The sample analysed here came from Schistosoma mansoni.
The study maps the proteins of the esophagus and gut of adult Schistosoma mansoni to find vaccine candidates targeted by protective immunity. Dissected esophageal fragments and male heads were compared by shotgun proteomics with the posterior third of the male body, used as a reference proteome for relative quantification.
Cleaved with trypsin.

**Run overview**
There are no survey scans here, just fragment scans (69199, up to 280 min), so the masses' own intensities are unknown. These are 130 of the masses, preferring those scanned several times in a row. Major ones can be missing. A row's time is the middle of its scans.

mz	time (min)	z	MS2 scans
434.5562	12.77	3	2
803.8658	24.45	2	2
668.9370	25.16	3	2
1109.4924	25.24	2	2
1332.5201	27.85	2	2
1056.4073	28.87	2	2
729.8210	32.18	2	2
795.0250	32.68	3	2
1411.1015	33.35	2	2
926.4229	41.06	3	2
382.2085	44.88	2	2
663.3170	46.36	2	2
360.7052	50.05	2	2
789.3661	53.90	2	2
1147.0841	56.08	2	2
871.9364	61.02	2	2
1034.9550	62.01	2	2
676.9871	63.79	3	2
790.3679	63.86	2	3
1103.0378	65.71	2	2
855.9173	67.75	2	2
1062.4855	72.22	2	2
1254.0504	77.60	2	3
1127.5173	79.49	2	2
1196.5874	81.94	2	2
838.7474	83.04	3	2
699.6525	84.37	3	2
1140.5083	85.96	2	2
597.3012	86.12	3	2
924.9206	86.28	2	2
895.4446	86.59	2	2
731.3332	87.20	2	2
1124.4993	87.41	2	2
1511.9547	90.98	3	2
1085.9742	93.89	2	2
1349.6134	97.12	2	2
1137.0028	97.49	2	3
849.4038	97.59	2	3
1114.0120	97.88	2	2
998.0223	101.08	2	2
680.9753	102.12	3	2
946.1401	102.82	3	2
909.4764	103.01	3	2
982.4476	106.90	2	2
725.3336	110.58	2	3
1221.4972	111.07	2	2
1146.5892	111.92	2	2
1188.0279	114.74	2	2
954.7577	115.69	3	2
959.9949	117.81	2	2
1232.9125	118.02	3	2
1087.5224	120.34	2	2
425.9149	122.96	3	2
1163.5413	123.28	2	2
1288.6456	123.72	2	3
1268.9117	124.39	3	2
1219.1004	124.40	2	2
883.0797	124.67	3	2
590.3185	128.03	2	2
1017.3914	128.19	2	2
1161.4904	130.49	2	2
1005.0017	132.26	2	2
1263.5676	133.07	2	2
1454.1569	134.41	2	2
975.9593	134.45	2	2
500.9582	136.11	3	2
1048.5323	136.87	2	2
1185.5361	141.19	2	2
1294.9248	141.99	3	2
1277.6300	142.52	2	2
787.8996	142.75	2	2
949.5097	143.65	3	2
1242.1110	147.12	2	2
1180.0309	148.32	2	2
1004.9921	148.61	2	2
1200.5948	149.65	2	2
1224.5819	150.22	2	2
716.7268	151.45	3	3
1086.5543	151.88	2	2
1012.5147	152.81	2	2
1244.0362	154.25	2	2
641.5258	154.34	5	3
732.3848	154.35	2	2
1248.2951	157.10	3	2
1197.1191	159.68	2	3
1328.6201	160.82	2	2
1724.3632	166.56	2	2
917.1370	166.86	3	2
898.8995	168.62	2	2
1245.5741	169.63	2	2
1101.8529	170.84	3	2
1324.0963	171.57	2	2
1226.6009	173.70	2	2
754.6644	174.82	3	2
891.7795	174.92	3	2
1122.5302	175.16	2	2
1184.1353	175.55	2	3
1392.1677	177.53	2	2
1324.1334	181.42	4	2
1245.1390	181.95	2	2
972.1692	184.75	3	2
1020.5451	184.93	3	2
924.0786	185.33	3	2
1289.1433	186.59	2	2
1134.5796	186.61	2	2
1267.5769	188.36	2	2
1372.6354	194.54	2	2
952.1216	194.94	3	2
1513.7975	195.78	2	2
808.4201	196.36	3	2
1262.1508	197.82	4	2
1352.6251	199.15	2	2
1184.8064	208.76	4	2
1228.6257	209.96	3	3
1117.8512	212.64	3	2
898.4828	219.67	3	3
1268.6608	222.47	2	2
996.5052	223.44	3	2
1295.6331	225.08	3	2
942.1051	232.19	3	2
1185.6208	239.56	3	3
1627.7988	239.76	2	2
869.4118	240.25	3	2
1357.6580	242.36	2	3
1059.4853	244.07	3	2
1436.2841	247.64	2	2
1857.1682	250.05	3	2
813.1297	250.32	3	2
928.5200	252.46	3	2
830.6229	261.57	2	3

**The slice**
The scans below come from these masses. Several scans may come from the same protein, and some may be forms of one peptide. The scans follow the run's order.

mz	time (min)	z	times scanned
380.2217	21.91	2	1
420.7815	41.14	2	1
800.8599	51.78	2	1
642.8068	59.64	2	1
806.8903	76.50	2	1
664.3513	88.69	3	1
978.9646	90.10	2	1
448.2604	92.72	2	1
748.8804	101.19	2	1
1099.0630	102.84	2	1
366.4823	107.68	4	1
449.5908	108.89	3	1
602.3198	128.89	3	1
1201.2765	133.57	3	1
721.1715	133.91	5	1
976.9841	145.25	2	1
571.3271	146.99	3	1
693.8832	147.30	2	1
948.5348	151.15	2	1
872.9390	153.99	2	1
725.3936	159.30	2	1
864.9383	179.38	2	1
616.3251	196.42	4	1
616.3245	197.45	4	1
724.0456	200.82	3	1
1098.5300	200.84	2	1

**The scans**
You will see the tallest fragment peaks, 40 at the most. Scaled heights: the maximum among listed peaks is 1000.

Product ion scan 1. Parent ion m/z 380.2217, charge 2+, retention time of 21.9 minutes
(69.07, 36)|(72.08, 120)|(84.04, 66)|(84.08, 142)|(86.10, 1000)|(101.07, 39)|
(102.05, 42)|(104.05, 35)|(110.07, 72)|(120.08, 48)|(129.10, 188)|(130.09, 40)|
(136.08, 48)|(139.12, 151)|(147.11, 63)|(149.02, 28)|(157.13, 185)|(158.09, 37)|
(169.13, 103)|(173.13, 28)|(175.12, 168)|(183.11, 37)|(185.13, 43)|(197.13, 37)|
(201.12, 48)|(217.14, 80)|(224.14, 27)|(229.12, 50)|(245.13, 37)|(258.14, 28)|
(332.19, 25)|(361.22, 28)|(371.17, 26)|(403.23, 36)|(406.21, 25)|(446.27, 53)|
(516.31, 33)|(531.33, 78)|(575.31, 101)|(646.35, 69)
Fragment matches: 175.12: y1 +R, 361.22: y3 +VS, 531.33: y5 +AV, 646.35: y6 +D, 229.12: b2 +ID, 158.09: y1-NH3, 245.13: y2-NH3, 201.12: a2, 72.08: imm. V, 86.10: imm. L/I
Peptide call: IDAVVSR
Probability: 50%
From: Vacuolar assembly/sorting protein D1D2-like protein (Q15EU1), if the peptide is right

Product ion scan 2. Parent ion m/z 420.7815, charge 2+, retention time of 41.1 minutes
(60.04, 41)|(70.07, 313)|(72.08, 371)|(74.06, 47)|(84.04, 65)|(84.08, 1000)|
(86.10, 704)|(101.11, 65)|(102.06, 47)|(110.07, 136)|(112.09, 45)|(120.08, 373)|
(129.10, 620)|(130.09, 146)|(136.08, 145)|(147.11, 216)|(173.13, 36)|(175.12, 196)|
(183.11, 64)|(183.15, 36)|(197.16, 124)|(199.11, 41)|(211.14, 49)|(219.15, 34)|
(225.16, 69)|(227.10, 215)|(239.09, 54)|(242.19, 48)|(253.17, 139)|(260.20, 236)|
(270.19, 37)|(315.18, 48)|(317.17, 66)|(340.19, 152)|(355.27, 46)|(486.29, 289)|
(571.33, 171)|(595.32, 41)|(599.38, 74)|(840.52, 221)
Fragment matches: 147.11: y1 +K, 260.20: y2 +L, 486.29: y4 +PE, 599.38: y5 +I, 242.19: b2 +KL, 355.27: b3 +I, 129.10: y1-H2O, 130.09: y1-NH3, 225.16: b2-NH3, 101.11: a1, 340.19: IPE internal, 70.07: imm. P, 84.04: imm. E-H2O, 84.08: imm. K-NH3, 86.10: imm. L/I, 102.06: imm. E
Peptide call: KLIPELK
Probability: 98%
From: Malate dehydrogenase (G4VBJ0)

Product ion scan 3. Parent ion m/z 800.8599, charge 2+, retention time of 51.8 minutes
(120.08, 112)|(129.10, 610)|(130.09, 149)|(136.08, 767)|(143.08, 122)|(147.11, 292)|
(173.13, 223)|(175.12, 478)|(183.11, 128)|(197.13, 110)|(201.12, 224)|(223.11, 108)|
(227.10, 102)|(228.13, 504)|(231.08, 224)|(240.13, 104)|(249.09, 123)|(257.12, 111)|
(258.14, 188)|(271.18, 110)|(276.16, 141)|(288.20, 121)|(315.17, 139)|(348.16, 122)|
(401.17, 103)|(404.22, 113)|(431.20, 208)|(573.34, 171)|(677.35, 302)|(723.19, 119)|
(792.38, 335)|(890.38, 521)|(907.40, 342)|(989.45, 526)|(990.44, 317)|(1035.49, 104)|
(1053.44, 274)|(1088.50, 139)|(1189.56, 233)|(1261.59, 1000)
Fragment matches: 175.12: y1 +R, 404.22: y4 +SAA, 1053.44: y9, 201.12: b2 +SI, 348.16: b3 +M[Oxidation], 890.38: y8-CH4SO, 989.45: y9-CH4SO, 1189.56: y11-CH4SO, 183.11: b2-H2O, 431.20: b4-H2O, 173.13: a2
Peptide call: SIM[Oxidation]TVVNC[Carbamidomethyl]M[Oxidation]ESAAR
Probability: 90%
From: Vacuolar assembly/sorting protein D1D2-like protein (Q15EU1)

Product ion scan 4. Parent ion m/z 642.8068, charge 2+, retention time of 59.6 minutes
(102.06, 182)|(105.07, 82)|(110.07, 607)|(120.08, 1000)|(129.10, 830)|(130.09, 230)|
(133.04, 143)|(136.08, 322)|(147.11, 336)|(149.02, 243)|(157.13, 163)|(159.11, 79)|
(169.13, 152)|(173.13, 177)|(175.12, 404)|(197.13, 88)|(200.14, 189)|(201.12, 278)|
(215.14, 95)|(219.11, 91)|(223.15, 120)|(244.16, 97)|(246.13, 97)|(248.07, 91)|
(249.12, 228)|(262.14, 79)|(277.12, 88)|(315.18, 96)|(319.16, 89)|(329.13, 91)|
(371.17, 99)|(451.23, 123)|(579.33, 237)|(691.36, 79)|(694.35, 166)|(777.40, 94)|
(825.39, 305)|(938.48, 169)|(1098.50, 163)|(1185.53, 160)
Fragment matches: 175.12: y1 +R, 451.23: y3 +FE, 579.33: y4 +K, 694.35: y5 +D, 825.39: y6 +M, 938.48: y7 +L, 1098.50: y8 +C[Carbamidomethyl], 1185.53: y9 +S, 329.13: b3-H2O, 159.11: a2, 102.06: imm. E, 120.08: imm. F, 133.04: imm. C(cam)
Peptide call: VSC[Carbamidomethyl]LMDKFER
Probability: 99%
From: Vacuolar assembly/sorting protein D1D2-like protein (Q15EU1)

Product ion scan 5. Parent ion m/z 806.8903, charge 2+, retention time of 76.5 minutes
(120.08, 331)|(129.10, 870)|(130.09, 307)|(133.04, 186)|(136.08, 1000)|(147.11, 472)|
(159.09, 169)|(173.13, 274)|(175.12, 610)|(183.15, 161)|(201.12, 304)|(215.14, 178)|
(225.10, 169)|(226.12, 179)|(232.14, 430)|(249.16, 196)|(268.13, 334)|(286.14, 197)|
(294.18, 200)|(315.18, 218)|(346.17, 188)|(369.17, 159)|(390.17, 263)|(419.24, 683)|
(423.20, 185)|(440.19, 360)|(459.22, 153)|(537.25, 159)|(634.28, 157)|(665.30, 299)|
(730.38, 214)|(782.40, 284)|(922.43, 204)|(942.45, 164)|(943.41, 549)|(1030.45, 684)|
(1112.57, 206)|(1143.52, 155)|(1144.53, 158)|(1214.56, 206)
Fragment matches: 175.12: y1 +R, 232.14: y2 +G, 634.28: y6, 943.41: y9 +PPD, 1030.45: y10 +S, 1143.52: y11 +I, 1214.56: y12 +A, 286.14: b3 +PST, 268.13: b3-H2O
Peptide call: PSTIAISPPDTEGDGR
Probability: 99%
From: Putative platelet-activating factor acetylhydrolase ib (A0A3Q0KHP9)

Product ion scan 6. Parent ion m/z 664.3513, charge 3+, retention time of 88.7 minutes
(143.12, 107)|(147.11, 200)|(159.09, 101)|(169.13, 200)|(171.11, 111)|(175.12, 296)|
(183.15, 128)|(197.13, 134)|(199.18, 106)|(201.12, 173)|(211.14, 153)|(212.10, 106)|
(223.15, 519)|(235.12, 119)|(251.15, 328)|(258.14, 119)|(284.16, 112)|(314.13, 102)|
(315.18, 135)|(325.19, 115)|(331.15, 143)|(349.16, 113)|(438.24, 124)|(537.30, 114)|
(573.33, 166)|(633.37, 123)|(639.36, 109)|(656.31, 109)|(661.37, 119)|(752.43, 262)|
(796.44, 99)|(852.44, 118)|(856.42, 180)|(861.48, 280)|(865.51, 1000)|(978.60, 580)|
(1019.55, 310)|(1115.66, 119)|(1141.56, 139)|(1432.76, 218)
Fragment matches: 147.11: y1 +K, 573.33: y5, 1432.76: y13, 171.11: b2 +VA, 143.12: a2
Peptide call: VAM[Oxidation]QLPRPPPPSMPESLK
Probability: 50%
Alternative assignments: VAMQLPRPPPPSM[Oxidation]PESLK (10%)
Localization is not certain.
From: Phosphate carrier protein, mitochondrial (G4V6T6), if the peptide is right

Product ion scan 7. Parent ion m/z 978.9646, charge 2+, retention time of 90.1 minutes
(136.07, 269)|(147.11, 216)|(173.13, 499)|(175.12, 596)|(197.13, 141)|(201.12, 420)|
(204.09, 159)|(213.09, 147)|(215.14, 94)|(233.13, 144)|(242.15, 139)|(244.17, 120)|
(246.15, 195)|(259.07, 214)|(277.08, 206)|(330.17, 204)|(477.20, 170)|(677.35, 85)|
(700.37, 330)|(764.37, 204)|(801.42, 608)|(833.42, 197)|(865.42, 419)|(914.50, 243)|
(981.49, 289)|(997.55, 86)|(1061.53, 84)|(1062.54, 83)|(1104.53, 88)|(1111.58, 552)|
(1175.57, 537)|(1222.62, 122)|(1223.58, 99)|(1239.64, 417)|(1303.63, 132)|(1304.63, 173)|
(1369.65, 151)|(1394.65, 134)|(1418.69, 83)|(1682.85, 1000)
Fragment matches: nothing assigned
Peptide call: unidentified

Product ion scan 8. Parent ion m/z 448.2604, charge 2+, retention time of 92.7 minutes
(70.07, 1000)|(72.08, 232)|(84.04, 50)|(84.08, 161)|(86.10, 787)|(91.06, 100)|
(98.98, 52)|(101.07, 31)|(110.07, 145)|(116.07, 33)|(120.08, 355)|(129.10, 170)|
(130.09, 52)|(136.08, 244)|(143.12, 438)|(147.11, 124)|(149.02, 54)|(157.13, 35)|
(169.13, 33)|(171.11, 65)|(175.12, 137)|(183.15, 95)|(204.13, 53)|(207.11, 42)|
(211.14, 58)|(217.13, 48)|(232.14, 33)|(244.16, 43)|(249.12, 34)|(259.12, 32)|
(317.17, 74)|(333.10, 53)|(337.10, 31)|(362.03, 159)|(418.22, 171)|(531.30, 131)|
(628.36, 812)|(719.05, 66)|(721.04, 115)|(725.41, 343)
Fragment matches: 175.12: y1 +R, 232.14: y2 +G, 418.22: y3 +W, 531.30: y4 +L, 628.36: y5 +P, 725.41: y6 +P, 171.11: b2 +GL, 143.12: a2, 183.15: LP-CO internal, 211.14: LP internal, 70.07: imm. P, 86.10: imm. L/I
Peptide call: GLPPLWGR
Probability: 99%
From: Phosphate carrier protein, mitochondrial (G4V6T6)

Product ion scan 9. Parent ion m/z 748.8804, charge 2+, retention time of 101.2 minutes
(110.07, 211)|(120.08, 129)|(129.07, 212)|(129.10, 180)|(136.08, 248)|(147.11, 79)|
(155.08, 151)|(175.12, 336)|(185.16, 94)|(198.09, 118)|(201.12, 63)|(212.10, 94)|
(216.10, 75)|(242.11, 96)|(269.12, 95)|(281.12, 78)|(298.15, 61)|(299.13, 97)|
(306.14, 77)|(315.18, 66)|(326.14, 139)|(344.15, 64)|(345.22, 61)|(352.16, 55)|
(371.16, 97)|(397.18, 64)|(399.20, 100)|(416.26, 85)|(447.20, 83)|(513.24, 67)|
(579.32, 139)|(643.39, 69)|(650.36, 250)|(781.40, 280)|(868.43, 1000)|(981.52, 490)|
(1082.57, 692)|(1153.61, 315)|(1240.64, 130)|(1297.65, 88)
Fragment matches: 345.22: y3 +GVR[Methyl], 416.26: y4 +A, 579.32: y5 +Y, 650.36: y6 +A, 781.40: y7 +M, 868.43: y8 +S, 981.52: y9 +L, 1082.57: y10 +T, 1153.61: y11 +A, 1240.64: y12 +S, 1297.65: y13 +G, 129.07: b2 +AG, 344.15: b5 +AGS, 326.14: b5-H2O, 397.18: b6-H2O, 198.09: AGS-H2O internal, 201.12: LS internal, 216.10: AGS internal, 306.14: AYA internal, 136.08: imm. Y
Peptide call: AGAGSATLSMAYAGVR[Methyl]
Probability: 30%
From: Malate dehydrogenase (G4VBJ0), if the peptide is right

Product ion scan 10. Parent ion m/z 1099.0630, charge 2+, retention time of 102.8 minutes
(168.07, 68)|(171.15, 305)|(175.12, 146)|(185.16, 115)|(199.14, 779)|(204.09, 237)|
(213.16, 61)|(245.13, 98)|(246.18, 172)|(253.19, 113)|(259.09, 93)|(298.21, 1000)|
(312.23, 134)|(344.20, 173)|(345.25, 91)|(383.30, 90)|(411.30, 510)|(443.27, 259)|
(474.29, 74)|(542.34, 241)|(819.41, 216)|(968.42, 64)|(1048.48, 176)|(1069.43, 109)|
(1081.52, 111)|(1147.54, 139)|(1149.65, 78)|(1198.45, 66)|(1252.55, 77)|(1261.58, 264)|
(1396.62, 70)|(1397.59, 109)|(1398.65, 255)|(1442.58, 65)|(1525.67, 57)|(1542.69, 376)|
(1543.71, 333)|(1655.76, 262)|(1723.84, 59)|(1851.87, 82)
Fragment matches: 246.18: y2 +VK, 345.25: y3 +V, 474.29: y4 +E, 819.41: y7 +SEE, 1048.48: y9 +ND, 1147.54: y10 +V, 1261.58: y11 +N, 1398.65: y12 +H, 1542.69: y14 +GS, 199.14: b2 +VV, 298.21: b3 +V, 411.30: b4 +I, 542.34: b5 +M, 1149.65: b11, 1723.84: b16, 1525.67: y14-NH3, 171.15: a2, 383.30: a4, 185.16: VI-CO internal, 213.16: VI internal, 245.13: IM internal, 259.09: EE internal, 312.23: VVI internal, 344.20: VIM internal, 443.27: VVIM internal
Peptide call: VVVIMIGSHNVNDSEEEVVK
Probability: 99%
From: Putative platelet-activating factor acetylhydrolase ib (A0A3Q0KHP9)

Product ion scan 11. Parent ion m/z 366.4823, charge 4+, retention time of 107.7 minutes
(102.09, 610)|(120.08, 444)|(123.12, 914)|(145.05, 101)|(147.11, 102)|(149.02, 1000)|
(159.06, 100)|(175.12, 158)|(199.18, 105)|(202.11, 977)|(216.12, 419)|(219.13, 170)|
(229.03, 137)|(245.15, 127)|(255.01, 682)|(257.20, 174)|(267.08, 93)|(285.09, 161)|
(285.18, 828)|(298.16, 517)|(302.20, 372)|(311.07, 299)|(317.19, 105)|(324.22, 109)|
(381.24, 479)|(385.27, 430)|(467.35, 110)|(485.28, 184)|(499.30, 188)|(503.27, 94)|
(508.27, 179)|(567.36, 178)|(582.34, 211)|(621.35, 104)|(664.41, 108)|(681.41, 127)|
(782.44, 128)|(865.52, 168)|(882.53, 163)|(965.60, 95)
Fragment matches: nothing assigned
Peptide call: no peptide assigned

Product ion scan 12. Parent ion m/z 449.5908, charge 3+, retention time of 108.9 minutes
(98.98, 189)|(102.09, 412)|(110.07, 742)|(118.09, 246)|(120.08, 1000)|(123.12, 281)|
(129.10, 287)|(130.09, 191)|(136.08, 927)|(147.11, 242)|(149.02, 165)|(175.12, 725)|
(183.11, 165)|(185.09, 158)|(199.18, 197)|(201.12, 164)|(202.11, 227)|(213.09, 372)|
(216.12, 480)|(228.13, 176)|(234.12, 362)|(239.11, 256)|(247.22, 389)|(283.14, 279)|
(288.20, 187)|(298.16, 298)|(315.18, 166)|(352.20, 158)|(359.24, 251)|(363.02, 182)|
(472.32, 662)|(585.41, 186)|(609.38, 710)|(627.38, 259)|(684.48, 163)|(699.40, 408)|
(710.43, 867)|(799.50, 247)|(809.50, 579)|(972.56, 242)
Fragment matches: 175.12: y1 +R, 359.24: y3 +IA, 472.32: y4 +L, 609.38: y5 +H, 710.43: y6 +T, 809.50: y7 +V, 972.56: y8 +Y, 228.13: b2 +IN, 183.11: VT-H2O internal, 201.12: VT internal, 239.11: TH internal, 352.20: THL internal, 110.07: imm. H, 120.08: imm. F, 136.08: imm. Y
Peptide call: INFYVTHLIAR
Probability: 99%
From: sphingomyelin phosphodiesterase (G4LZ71)

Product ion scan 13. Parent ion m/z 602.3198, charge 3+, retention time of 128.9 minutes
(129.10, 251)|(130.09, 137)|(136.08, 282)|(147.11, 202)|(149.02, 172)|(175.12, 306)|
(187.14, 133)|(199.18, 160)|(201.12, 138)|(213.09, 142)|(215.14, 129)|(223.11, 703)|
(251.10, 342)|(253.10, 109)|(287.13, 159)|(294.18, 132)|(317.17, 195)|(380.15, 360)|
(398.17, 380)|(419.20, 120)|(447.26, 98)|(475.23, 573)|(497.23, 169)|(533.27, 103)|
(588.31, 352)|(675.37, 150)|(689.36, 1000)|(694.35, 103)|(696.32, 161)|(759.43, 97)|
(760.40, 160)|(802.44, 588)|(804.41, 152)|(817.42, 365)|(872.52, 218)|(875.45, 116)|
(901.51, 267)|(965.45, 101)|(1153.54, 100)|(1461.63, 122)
Fragment matches: 147.11: y1 +K, 447.26: y4 +SNV, 675.37: y6 +DL, 804.41: y7 +E, 875.45: y8 +A, 419.20: b3 +FRD, 760.40: b6 +IIN[Deamidated], 817.42: b7 +G, 129.10: y1-H2O, 130.09: y1-NH3
Peptide call: FRDIIN[Deamidated]GLAEDLSNVK
Probability: 65%
From: Putative pur-alpha (G4VH00), if the peptide is right

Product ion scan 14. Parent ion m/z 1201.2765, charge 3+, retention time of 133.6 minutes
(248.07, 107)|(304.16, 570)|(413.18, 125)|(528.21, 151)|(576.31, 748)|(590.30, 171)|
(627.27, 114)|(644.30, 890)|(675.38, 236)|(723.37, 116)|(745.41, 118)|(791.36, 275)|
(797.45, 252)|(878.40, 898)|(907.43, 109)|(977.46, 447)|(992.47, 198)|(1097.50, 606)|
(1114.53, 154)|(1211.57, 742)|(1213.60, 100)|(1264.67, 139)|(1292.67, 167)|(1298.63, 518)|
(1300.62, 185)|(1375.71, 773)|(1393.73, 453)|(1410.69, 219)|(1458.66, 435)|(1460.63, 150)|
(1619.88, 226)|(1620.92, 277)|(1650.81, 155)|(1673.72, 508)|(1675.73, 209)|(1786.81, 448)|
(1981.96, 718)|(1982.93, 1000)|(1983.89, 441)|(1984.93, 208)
Fragment matches: 304.16: y2 +ER, 644.30: y5 +PQD, 791.36: y6 +F, 878.40: y7 +S, 977.46: y8 +V, 1114.53: y9 +H, 1211.57: y10 +P, 1458.66: y12 +C[Carbamidomethyl]S, 1673.72: y14 +SQ, 1786.81: y15 +I, 1982.93: y17 +PV, 590.30: b12 2+, 1292.67: b13 +I, 1393.73: b14 +T, 1619.88: b16 +IL, 627.27: y5-NH3, 1097.50: y9-NH3, 1375.71: b14-H2O, 248.07: SC[Carbamidomethyl] internal
Peptide call: KVSC[Carbamidomethyl]PVIGGHSGITILPVISQC[Carbamidomethyl]SPHVSFPQDER
Probability: 90%
From: Malate dehydrogenase (G4VBJ0)

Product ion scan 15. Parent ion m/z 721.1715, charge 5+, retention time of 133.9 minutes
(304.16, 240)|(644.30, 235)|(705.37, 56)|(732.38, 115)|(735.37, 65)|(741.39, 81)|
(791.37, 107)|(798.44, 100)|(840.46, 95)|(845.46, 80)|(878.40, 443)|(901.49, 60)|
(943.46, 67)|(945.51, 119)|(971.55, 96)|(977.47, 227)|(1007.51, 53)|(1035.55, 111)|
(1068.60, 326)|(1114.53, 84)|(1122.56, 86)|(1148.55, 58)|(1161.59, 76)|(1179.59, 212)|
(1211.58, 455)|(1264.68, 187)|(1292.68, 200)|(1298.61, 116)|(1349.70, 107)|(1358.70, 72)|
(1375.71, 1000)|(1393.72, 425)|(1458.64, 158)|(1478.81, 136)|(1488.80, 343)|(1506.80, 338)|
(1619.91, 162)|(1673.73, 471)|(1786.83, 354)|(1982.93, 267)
Same neutral mass as scan 14, at another charge and at about the same time. Recurring here: that scan's y7, y8, y9, y10, y12, y14, y15 and y17.
Fragment matches: 304.16: y2 +ER, 644.30: y5 +PQD, 791.37: y6 +F, 878.40: y7 +S, 977.47: y8 +V, 1114.53: y9 +H, 1211.58: y10 +P, 1298.61: y11 +S, 1458.64: y12 +C[Carbamidomethyl], 1673.73: y14 +SQ, 1786.83: y15 +I, 1982.93: y17 +PV, 1035.55: b10, 1122.56: b11 +S, 1179.59: b12 +G, 1292.68: b13 +I, 1393.72: b14 +T, 1506.80: b15 +I, 1161.59: b12-H2O, 1375.71: b14-H2O, 1488.80: b15-H2O, 1264.68: a13, 1478.81: a15
Peptide call: KVSC[Carbamidomethyl]PVIGGHSGITILPVISQC[Carbamidomethyl]SPHVSFPQDER
Probability: 99%
From: Malate dehydrogenase (G4VBJ0)

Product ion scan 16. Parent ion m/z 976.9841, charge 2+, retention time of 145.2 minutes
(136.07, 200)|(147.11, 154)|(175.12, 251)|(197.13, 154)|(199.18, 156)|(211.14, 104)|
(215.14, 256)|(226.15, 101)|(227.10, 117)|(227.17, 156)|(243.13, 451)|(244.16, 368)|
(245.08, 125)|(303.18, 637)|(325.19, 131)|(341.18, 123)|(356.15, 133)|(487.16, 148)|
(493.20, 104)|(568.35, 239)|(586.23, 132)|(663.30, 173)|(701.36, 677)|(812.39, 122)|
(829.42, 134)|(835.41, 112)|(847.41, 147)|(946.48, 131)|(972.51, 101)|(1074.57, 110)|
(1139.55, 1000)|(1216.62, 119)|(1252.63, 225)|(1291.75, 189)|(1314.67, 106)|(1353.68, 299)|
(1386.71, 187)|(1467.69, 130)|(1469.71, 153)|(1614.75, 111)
Fragment matches: 175.12: y1 +R, 303.18: y2 +Q, 701.36: y6, 829.42: y7 +Q, 1139.55: y9 +YF, 1353.68: y11 +TI, 243.13: b2 +LE, 812.39: y7-NH3, 847.41: y14-NH3 2+, 215.14: a2, 197.13: PV internal, 245.08: ED internal, 325.19: QPV internal
Peptide call: LELEDTIYFQPVSDQR
Probability: 90%
From: Putative eukaryotic translation initiation factor 4e (G4VCF5)

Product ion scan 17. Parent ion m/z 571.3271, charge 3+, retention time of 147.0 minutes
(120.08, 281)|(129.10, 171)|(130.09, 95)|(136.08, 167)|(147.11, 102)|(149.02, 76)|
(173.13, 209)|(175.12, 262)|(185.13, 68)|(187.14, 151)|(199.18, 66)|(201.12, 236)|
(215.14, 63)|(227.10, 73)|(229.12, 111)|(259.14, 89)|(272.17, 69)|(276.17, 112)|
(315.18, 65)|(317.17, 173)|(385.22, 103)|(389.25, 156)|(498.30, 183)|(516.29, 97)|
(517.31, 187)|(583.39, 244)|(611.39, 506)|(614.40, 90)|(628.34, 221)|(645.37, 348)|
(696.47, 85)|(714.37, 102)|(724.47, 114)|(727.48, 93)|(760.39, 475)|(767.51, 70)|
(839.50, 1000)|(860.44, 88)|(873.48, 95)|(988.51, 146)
Fragment matches: 175.12: y1 +R, 276.17: y2 +T, 389.25: y3 +L, 517.31: y4 +Q, 645.37: y5 +Q, 760.39: y6 +D, 873.48: y7 +I, 988.51: y8 +D, 385.22: b3 +LRD, 498.30: b4 +L, 611.39: b5 +L, 724.47: b6 +L, 839.50: b7 +D, 259.14: y2-NH3, 628.34: y5-NH3, 583.39: a5, 696.47: a6, 187.14: LT-CO internal, 201.12: DL-CO internal, 215.14: LT internal, 229.12: DL internal
Peptide call: LRDLLLDIDQQLTR
Probability: 99%
From: sphingomyelin phosphodiesterase (G4LZ71)

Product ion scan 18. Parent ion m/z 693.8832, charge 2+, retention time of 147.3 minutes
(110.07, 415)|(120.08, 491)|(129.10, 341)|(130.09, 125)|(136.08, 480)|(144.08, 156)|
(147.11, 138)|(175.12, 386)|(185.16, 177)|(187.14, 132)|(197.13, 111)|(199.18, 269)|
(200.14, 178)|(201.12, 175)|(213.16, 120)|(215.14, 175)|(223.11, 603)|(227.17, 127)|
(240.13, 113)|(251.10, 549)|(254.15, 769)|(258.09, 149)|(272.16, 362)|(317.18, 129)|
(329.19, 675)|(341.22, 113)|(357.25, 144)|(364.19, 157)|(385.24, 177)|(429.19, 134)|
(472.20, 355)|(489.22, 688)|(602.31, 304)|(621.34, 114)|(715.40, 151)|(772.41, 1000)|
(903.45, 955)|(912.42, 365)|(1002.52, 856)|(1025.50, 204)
Fragment matches: 175.12: y1 +R, 489.22: y4 +PC[Carbamidomethyl]G, 602.31: y5 +L, 715.40: y6 +L, 772.41: y7 +G, 903.45: y8 +M, 1002.52: y9 +V, 272.16: b3 +ASL, 385.24: b4 +I, 472.20: y4-NH3, 254.15: b3-H2O, 357.25: a4, 185.16: IV-CO internal, 199.18: LI-CO internal, 201.12: SL internal, 213.16: IV internal, 227.17: LI internal, 258.09: PC[Carbamidomethyl] internal
Peptide call: ASLIVMGLLPC[Carbamidomethyl]GR
Probability: 99%
From: Putative platelet-activating factor acetylhydrolase ib (A0A3Q0KHP9)

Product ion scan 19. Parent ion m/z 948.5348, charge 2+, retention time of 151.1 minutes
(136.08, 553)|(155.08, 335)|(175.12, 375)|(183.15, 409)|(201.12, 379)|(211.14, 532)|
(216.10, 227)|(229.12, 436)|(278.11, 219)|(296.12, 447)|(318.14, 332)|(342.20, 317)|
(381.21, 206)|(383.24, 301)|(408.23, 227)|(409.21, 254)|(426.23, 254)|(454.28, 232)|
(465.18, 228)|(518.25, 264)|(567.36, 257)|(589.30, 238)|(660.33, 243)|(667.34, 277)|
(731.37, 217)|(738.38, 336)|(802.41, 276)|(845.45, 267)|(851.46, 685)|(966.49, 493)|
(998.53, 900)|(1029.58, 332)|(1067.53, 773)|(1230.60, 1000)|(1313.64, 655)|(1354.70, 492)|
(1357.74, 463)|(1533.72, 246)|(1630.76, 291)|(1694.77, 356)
Fragment matches: 383.24: y3 +HVK, 454.28: y4 +A, 567.36: y5 +I, 845.45: y7 +YD, 1357.74: y12, 216.10: b2 +QS, 426.23: b4 +PL, 296.12: b3-NH3, 408.23: b4-H2O, 409.21: b4-NH3, 136.08: imm. Y
Peptide call: QSPLISQLALYDIAHVK
Probability: 99%
From: Malate dehydrogenase (G4VBJ0)

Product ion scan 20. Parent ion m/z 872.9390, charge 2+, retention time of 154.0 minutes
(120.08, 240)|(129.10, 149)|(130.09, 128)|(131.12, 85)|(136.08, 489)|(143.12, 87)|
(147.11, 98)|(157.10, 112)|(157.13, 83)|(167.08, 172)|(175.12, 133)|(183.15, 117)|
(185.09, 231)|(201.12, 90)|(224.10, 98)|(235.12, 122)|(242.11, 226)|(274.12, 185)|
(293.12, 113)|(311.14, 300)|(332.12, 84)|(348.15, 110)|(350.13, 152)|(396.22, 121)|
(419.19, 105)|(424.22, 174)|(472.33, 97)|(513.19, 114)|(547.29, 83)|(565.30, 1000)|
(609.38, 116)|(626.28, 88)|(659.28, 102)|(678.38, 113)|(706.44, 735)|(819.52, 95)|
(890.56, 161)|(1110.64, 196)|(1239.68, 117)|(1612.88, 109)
Fragment matches: 147.11: y1 +K, 565.30: y5, 678.38: y6 +I, 242.11: b3 +SGP, 129.10: y1-H2O, 130.09: y1-NH3, 201.12: y2-NH3, 547.29: y5-H2O, 224.10: b3-H2O, 311.14: b4-H2O, 424.22: b5-H2O, 332.12: DSF-H2O internal, 348.15: PSY internal, 350.13: DSF internal, 419.19: PSYA internal, 513.19: DSFY internal, 136.08: imm. Y
Peptide call: SGPSIIDSFYIPSYAK
Probability: 90%
From: sphingomyelin phosphodiesterase (G4LZ71)

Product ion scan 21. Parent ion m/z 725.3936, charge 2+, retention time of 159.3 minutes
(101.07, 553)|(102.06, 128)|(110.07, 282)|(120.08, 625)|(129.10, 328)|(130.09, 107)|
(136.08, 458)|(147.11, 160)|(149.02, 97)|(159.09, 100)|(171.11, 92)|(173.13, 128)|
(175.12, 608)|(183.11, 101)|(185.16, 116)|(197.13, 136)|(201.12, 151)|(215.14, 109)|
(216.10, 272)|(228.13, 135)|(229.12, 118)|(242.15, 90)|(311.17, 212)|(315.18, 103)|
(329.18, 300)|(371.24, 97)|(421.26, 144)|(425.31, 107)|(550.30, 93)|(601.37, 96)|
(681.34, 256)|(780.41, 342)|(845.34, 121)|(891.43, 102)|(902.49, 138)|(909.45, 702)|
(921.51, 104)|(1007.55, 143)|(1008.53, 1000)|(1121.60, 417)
Fragment matches: 175.12: y1 +R, 421.26: y3 +FV, 550.30: y4 +E, 681.34: y5 +M, 780.41: y6 +V, 909.45: y7 +E, 1008.53: y8 +V, 1121.60: y9 +L, 201.12: b2 +IS, 329.18: b3 +Q, 891.43: y7-H2O, 183.11: b2-H2O, 311.17: b3-H2O, 173.13: a2, 216.10: SQ internal, 229.12: VE internal, 242.15: QL internal, 101.07: imm. Q, 102.06: imm. E, 120.08: imm. F
Peptide call: ISQLVEVMEFVR
Probability: 99%
From: sphingomyelin phosphodiesterase (G4LZ71)

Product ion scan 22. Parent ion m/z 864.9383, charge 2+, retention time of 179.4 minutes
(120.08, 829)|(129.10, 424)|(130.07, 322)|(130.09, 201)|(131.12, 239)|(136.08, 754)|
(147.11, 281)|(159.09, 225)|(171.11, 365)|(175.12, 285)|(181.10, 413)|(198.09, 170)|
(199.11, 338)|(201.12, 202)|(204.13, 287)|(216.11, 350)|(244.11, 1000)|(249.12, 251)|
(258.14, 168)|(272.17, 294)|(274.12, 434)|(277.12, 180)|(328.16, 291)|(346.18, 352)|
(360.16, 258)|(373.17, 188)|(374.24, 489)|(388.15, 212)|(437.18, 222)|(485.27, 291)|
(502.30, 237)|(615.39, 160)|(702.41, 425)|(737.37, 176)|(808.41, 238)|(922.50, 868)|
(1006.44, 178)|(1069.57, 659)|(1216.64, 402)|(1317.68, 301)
Fragment matches: 147.11: y1 +K, 204.13: y2 +G, 374.24: y4 +GL, 502.30: y5 +Q, 615.39: y6 +L, 702.41: y7 +S, 922.50: y9 +GY, 1069.57: y10 +F, 1216.64: y11 +F, 1317.68: y12 +T, 244.11: b2 +GW, 129.10: y1-H2O, 130.09: y1-NH3, 485.27: y5-NH3, 216.11: a2, 171.11: GL internal, 181.10: PT-H2O internal, 199.11: PT internal, 201.12: SL internal, 249.12: TF internal, 328.16: PTF-H2O internal, 346.18: PTF internal, 120.08: imm. F, 136.08: imm. Y, 159.09: imm. W
Peptide call: GWAPTFFGYSLQGLGK
Probability: 99%
From: Phosphate carrier protein, mitochondrial (G4V6T6)

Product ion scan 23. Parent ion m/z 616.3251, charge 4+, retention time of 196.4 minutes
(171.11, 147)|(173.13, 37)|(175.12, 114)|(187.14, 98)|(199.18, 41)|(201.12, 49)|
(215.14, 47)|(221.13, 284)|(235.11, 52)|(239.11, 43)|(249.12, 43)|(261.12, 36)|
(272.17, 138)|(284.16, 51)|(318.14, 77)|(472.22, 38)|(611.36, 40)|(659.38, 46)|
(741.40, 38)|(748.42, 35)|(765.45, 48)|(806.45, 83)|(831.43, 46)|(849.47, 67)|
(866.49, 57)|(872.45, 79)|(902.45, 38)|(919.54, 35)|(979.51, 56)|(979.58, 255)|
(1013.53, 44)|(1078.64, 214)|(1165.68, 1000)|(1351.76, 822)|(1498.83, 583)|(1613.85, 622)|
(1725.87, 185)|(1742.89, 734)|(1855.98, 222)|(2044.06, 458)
Fragment matches: 175.12: y1 +R, 272.17: y2 +P, 765.45: y6, 866.49: y7 +T, 979.58: y8 +L, 1078.64: y9 +V, 1165.68: y10 +S, 1351.76: y11 +W, 1498.83: y12 +F, 1613.85: y13 +D, 1742.89: y14 +E, 1855.98: y15 +I, 2044.06: y17 +ST, 171.11: b2 +VA, 611.36: y5-NH3, 748.42: y6-NH3, 849.47: y7-NH3, 741.40: y12-NH3 2+, 1725.87: y14-NH3, 1013.53: y17-H2O 2+, 831.43: b8-H2O, 173.13: TV-CO internal, 187.14: TI-CO internal, 201.12: TV internal, 215.14: TI internal, 221.13: TF-CO internal, 235.11: FS internal, 239.11: TH internal, 249.12: TF internal
Peptide call: VATFSTIEDFWSVLTHTVRPR
Probability: 99%
From: Putative eukaryotic translation initiation factor 4e (G4VCF5)

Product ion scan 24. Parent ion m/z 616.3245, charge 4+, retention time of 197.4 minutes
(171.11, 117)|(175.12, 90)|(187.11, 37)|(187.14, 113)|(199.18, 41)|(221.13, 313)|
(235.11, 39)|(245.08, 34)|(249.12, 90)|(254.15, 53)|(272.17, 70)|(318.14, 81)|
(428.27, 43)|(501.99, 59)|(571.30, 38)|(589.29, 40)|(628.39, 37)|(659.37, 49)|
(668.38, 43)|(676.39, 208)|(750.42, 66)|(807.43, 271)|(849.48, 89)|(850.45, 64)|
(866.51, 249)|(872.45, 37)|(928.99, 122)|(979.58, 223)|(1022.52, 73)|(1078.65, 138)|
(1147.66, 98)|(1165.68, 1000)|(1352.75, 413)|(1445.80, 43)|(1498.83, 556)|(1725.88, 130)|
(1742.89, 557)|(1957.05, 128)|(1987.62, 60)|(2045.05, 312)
Same precursor as scan 23. The peaks in common include scan 23's y1, y2, y7, y8, y9, y10, y12 and y14.
Fragment matches: 175.12: y1 +R, 272.17: y2 +P, 428.27: y3 +R, 628.39: y5 +TV, 866.51: y7 +TH, 979.58: y8 +L, 1078.65: y9 +V, 1165.68: y10 +S, 676.39: y11 2+ +W, 1498.83: y12 +F, 807.43: y13 2+ +D, 1742.89: y14 +E, 1957.05: y16 +TI, 1022.52: y17 2+ +S, 171.11: b2 +VA, 849.48: y7-NH3, 1147.66: y10-H2O, 1725.88: y14-NH3, 254.15: b3-H2O, 589.29: b6-H2O, 187.11: SV internal, 221.13: TF-CO internal, 235.11: FS internal, 245.08: ED internal, 249.12: TF internal
Peptide call: VATFSTIEDFWSVLTHTVRPR
Probability: 99%
From: Putative eukaryotic translation initiation factor 4e (G4VCF5)

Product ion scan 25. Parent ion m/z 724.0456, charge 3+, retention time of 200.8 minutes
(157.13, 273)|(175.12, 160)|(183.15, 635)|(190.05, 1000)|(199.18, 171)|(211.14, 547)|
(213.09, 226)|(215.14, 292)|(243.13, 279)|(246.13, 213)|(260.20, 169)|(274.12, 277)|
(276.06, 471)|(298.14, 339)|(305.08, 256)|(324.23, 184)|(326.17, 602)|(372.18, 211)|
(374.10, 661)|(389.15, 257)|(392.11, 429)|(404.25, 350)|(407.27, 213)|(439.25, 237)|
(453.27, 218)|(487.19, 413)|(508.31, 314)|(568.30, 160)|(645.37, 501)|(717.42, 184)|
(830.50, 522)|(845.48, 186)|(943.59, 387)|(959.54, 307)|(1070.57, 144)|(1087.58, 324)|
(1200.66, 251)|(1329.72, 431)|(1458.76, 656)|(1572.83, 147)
Fragment matches: 260.20: y2 +LK, 407.27: y3 +F, 508.31: y4 +T, 645.37: y5 +H, 845.48: y7 +SL, 959.54: y8 +N, 1087.58: y9 +Q, 1329.72: y11 +EL, 1458.76: y12 +E, 274.12: b2 +LC[Carbamidomethyl], 389.15: b3 +D, 1070.57: y9-NH3, 246.13: a2, 324.23: PLL internal, 326.17: DPL internal, 372.18: LEE internal, 439.25: DPLL internal, 453.27: PLLE internal
Peptide call: LC[Carbamidomethyl]DPLLEELQNSLHTFLK
Probability: 99%
From: Putative platelet-activating factor acetylhydrolase ib (A0A3Q0KHP9)

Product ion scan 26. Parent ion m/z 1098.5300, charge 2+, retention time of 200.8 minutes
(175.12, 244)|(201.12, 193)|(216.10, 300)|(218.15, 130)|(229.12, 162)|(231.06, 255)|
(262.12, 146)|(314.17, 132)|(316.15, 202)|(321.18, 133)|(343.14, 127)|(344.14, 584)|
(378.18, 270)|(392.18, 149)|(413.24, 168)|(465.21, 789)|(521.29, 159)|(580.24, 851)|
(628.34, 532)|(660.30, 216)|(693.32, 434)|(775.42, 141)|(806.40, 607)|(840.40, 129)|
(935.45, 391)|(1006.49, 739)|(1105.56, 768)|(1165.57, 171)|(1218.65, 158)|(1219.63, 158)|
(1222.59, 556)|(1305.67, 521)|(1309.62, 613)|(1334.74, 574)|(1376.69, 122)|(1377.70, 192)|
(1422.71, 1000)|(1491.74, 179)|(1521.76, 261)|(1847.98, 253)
Fragment matches: 218.15: y2 +AK, 378.18: y3 +C[Carbamidomethyl], 465.21: y4 +S, 580.24: y5 +D, 693.32: y6 +I, 806.40: y7 +L, 935.45: y8 +E, 1006.49: y9 +A, 1105.56: y10 +V, 1305.67: y12 +SI, 1376.69: y13 +A, 231.06: b2 +DD, 344.14: b3 +L, 201.12: y2-NH3, 316.15: a3, 216.10: NT internal, 229.12: DL internal, 262.12: FN internal, 314.17: AEL internal, 413.24: IVAE internal, 1377.70: y13 13C
Peptide call: DDLFNTNASIVAELIDSC[Carbamidomethyl]AK
Probability: 99%
From: Malate dehydrogenase (G4VBJ0)

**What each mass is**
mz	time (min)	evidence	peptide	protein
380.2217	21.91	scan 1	IDAVVSR (uncertain)	Vacuolar assembly/sorting protein D1D2-like protein (Q15EU1), if the peptide is right
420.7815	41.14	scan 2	KLIPELK	Malate dehydrogenase (G4VBJ0)
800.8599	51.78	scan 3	SIM[Oxidation]TVVNC[Carbamidomethyl]M[Oxidation]ESAAR	Vacuolar assembly/sorting protein D1D2-like protein (Q15EU1)
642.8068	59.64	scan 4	VSC[Carbamidomethyl]LMDKFER	Vacuolar assembly/sorting protein D1D2-like protein (Q15EU1)
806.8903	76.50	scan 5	PSTIAISPPDTEGDGR	Putative platelet-activating factor acetylhydrolase ib (A0A3Q0KHP9)
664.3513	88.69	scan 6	VAM[Oxidation]QLPRPPPPSMPESLK (uncertain)	Phosphate carrier protein, mitochondrial (G4V6T6), if the peptide is right
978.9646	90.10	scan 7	unlabelled	-
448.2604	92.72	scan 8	GLPPLWGR	Phosphate carrier protein, mitochondrial (G4V6T6)
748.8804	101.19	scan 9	AGAGSATLSMAYAGVR[Methyl] (only a guess)	Malate dehydrogenase (G4VBJ0), if the peptide is right
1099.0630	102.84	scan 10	VVVIMIGSHNVNDSEEEVVK	Putative platelet-activating factor acetylhydrolase ib (A0A3Q0KHP9)
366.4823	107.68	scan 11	unlabelled	-
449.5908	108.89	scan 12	INFYVTHLIAR	sphingomyelin phosphodiesterase (G4LZ71)
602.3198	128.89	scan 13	FRDIIN[Deamidated]GLAEDLSNVK (uncertain)	Putative pur-alpha (G4VH00), if the peptide is right
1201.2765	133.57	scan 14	KVSC[Carbamidomethyl]PVIGGHSGITILPVISQC[Carbamidomethyl]SPHVSFPQDER	Malate dehydrogenase (G4VBJ0)
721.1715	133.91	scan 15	KVSC[Carbamidomethyl]PVIGGHSGITILPVISQC[Carbamidomethyl]SPHVSFPQDER	Malate dehydrogenase (G4VBJ0)
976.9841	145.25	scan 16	LELEDTIYFQPVSDQR	Putative eukaryotic translation initiation factor 4e (G4VCF5)
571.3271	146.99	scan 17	LRDLLLDIDQQLTR	sphingomyelin phosphodiesterase (G4LZ71)
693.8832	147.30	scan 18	ASLIVMGLLPC[Carbamidomethyl]GR	Putative platelet-activating factor acetylhydrolase ib (A0A3Q0KHP9)
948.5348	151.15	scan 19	QSPLISQLALYDIAHVK	Malate dehydrogenase (G4VBJ0)
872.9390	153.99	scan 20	SGPSIIDSFYIPSYAK	sphingomyelin phosphodiesterase (G4LZ71)
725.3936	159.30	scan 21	ISQLVEVMEFVR	sphingomyelin phosphodiesterase (G4LZ71)
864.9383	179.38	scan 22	GWAPTFFGYSLQGLGK	Phosphate carrier protein, mitochondrial (G4V6T6)
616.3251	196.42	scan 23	VATFSTIEDFWSVLTHTVRPR	Putative eukaryotic translation initiation factor 4e (G4VCF5)
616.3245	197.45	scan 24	VATFSTIEDFWSVLTHTVRPR	Putative eukaryotic translation initiation factor 4e (G4VCF5)
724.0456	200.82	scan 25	LC[Carbamidomethyl]DPLLEELQNSLHTFLK	Putative platelet-activating factor acetylhydrolase ib (A0A3Q0KHP9)
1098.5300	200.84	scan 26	DDLFNTNASIVAELIDSC[Carbamidomethyl]AK	Malate dehydrogenase (G4VBJ0)

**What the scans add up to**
- Scans 2, 14, 15, 19 and 26: 4 peptides of Malate dehydrogenase (G4VBJ0). These scans cover residues 47-63, 112-131, 192-224 and 319-325 of its 341 residues. Scan 9 may belong here too.
- Scans 3 and 4: 2 peptides of Vacuolar assembly/sorting protein D1D2-like protein (Q15EU1). These scans cover residues 88-101 and 108-117 of its 196 residues. Scan 1 may belong here too.
- Scans 5, 10, 18 and 25: 4 peptides of Putative platelet-activating factor acetylhydrolase ib (A0A3Q0KHP9). These scans cover residues 2-17, 91-110, 126-138 and 200-217 of its 228 residues.
- Scans 8 and 22: 2 peptides of Phosphate carrier protein, mitochondrial (G4V6T6). These scans cover residues 72-87 and 169-176 of its 313 residues. Scan 6 may belong here too.
- Scans 12, 17, 20 and 21: 4 peptides of sphingomyelin phosphodiesterase (G4LZ71). These scans cover residues 130-140, 155-166, 254-269 and 325-338 of its 431 residues.
- Scans 16, 23 and 24: 2 peptides of Putative eukaryotic translation initiation factor 4e (G4VCF5). These scans cover residues 50-70 and 173-188 of its 203 residues.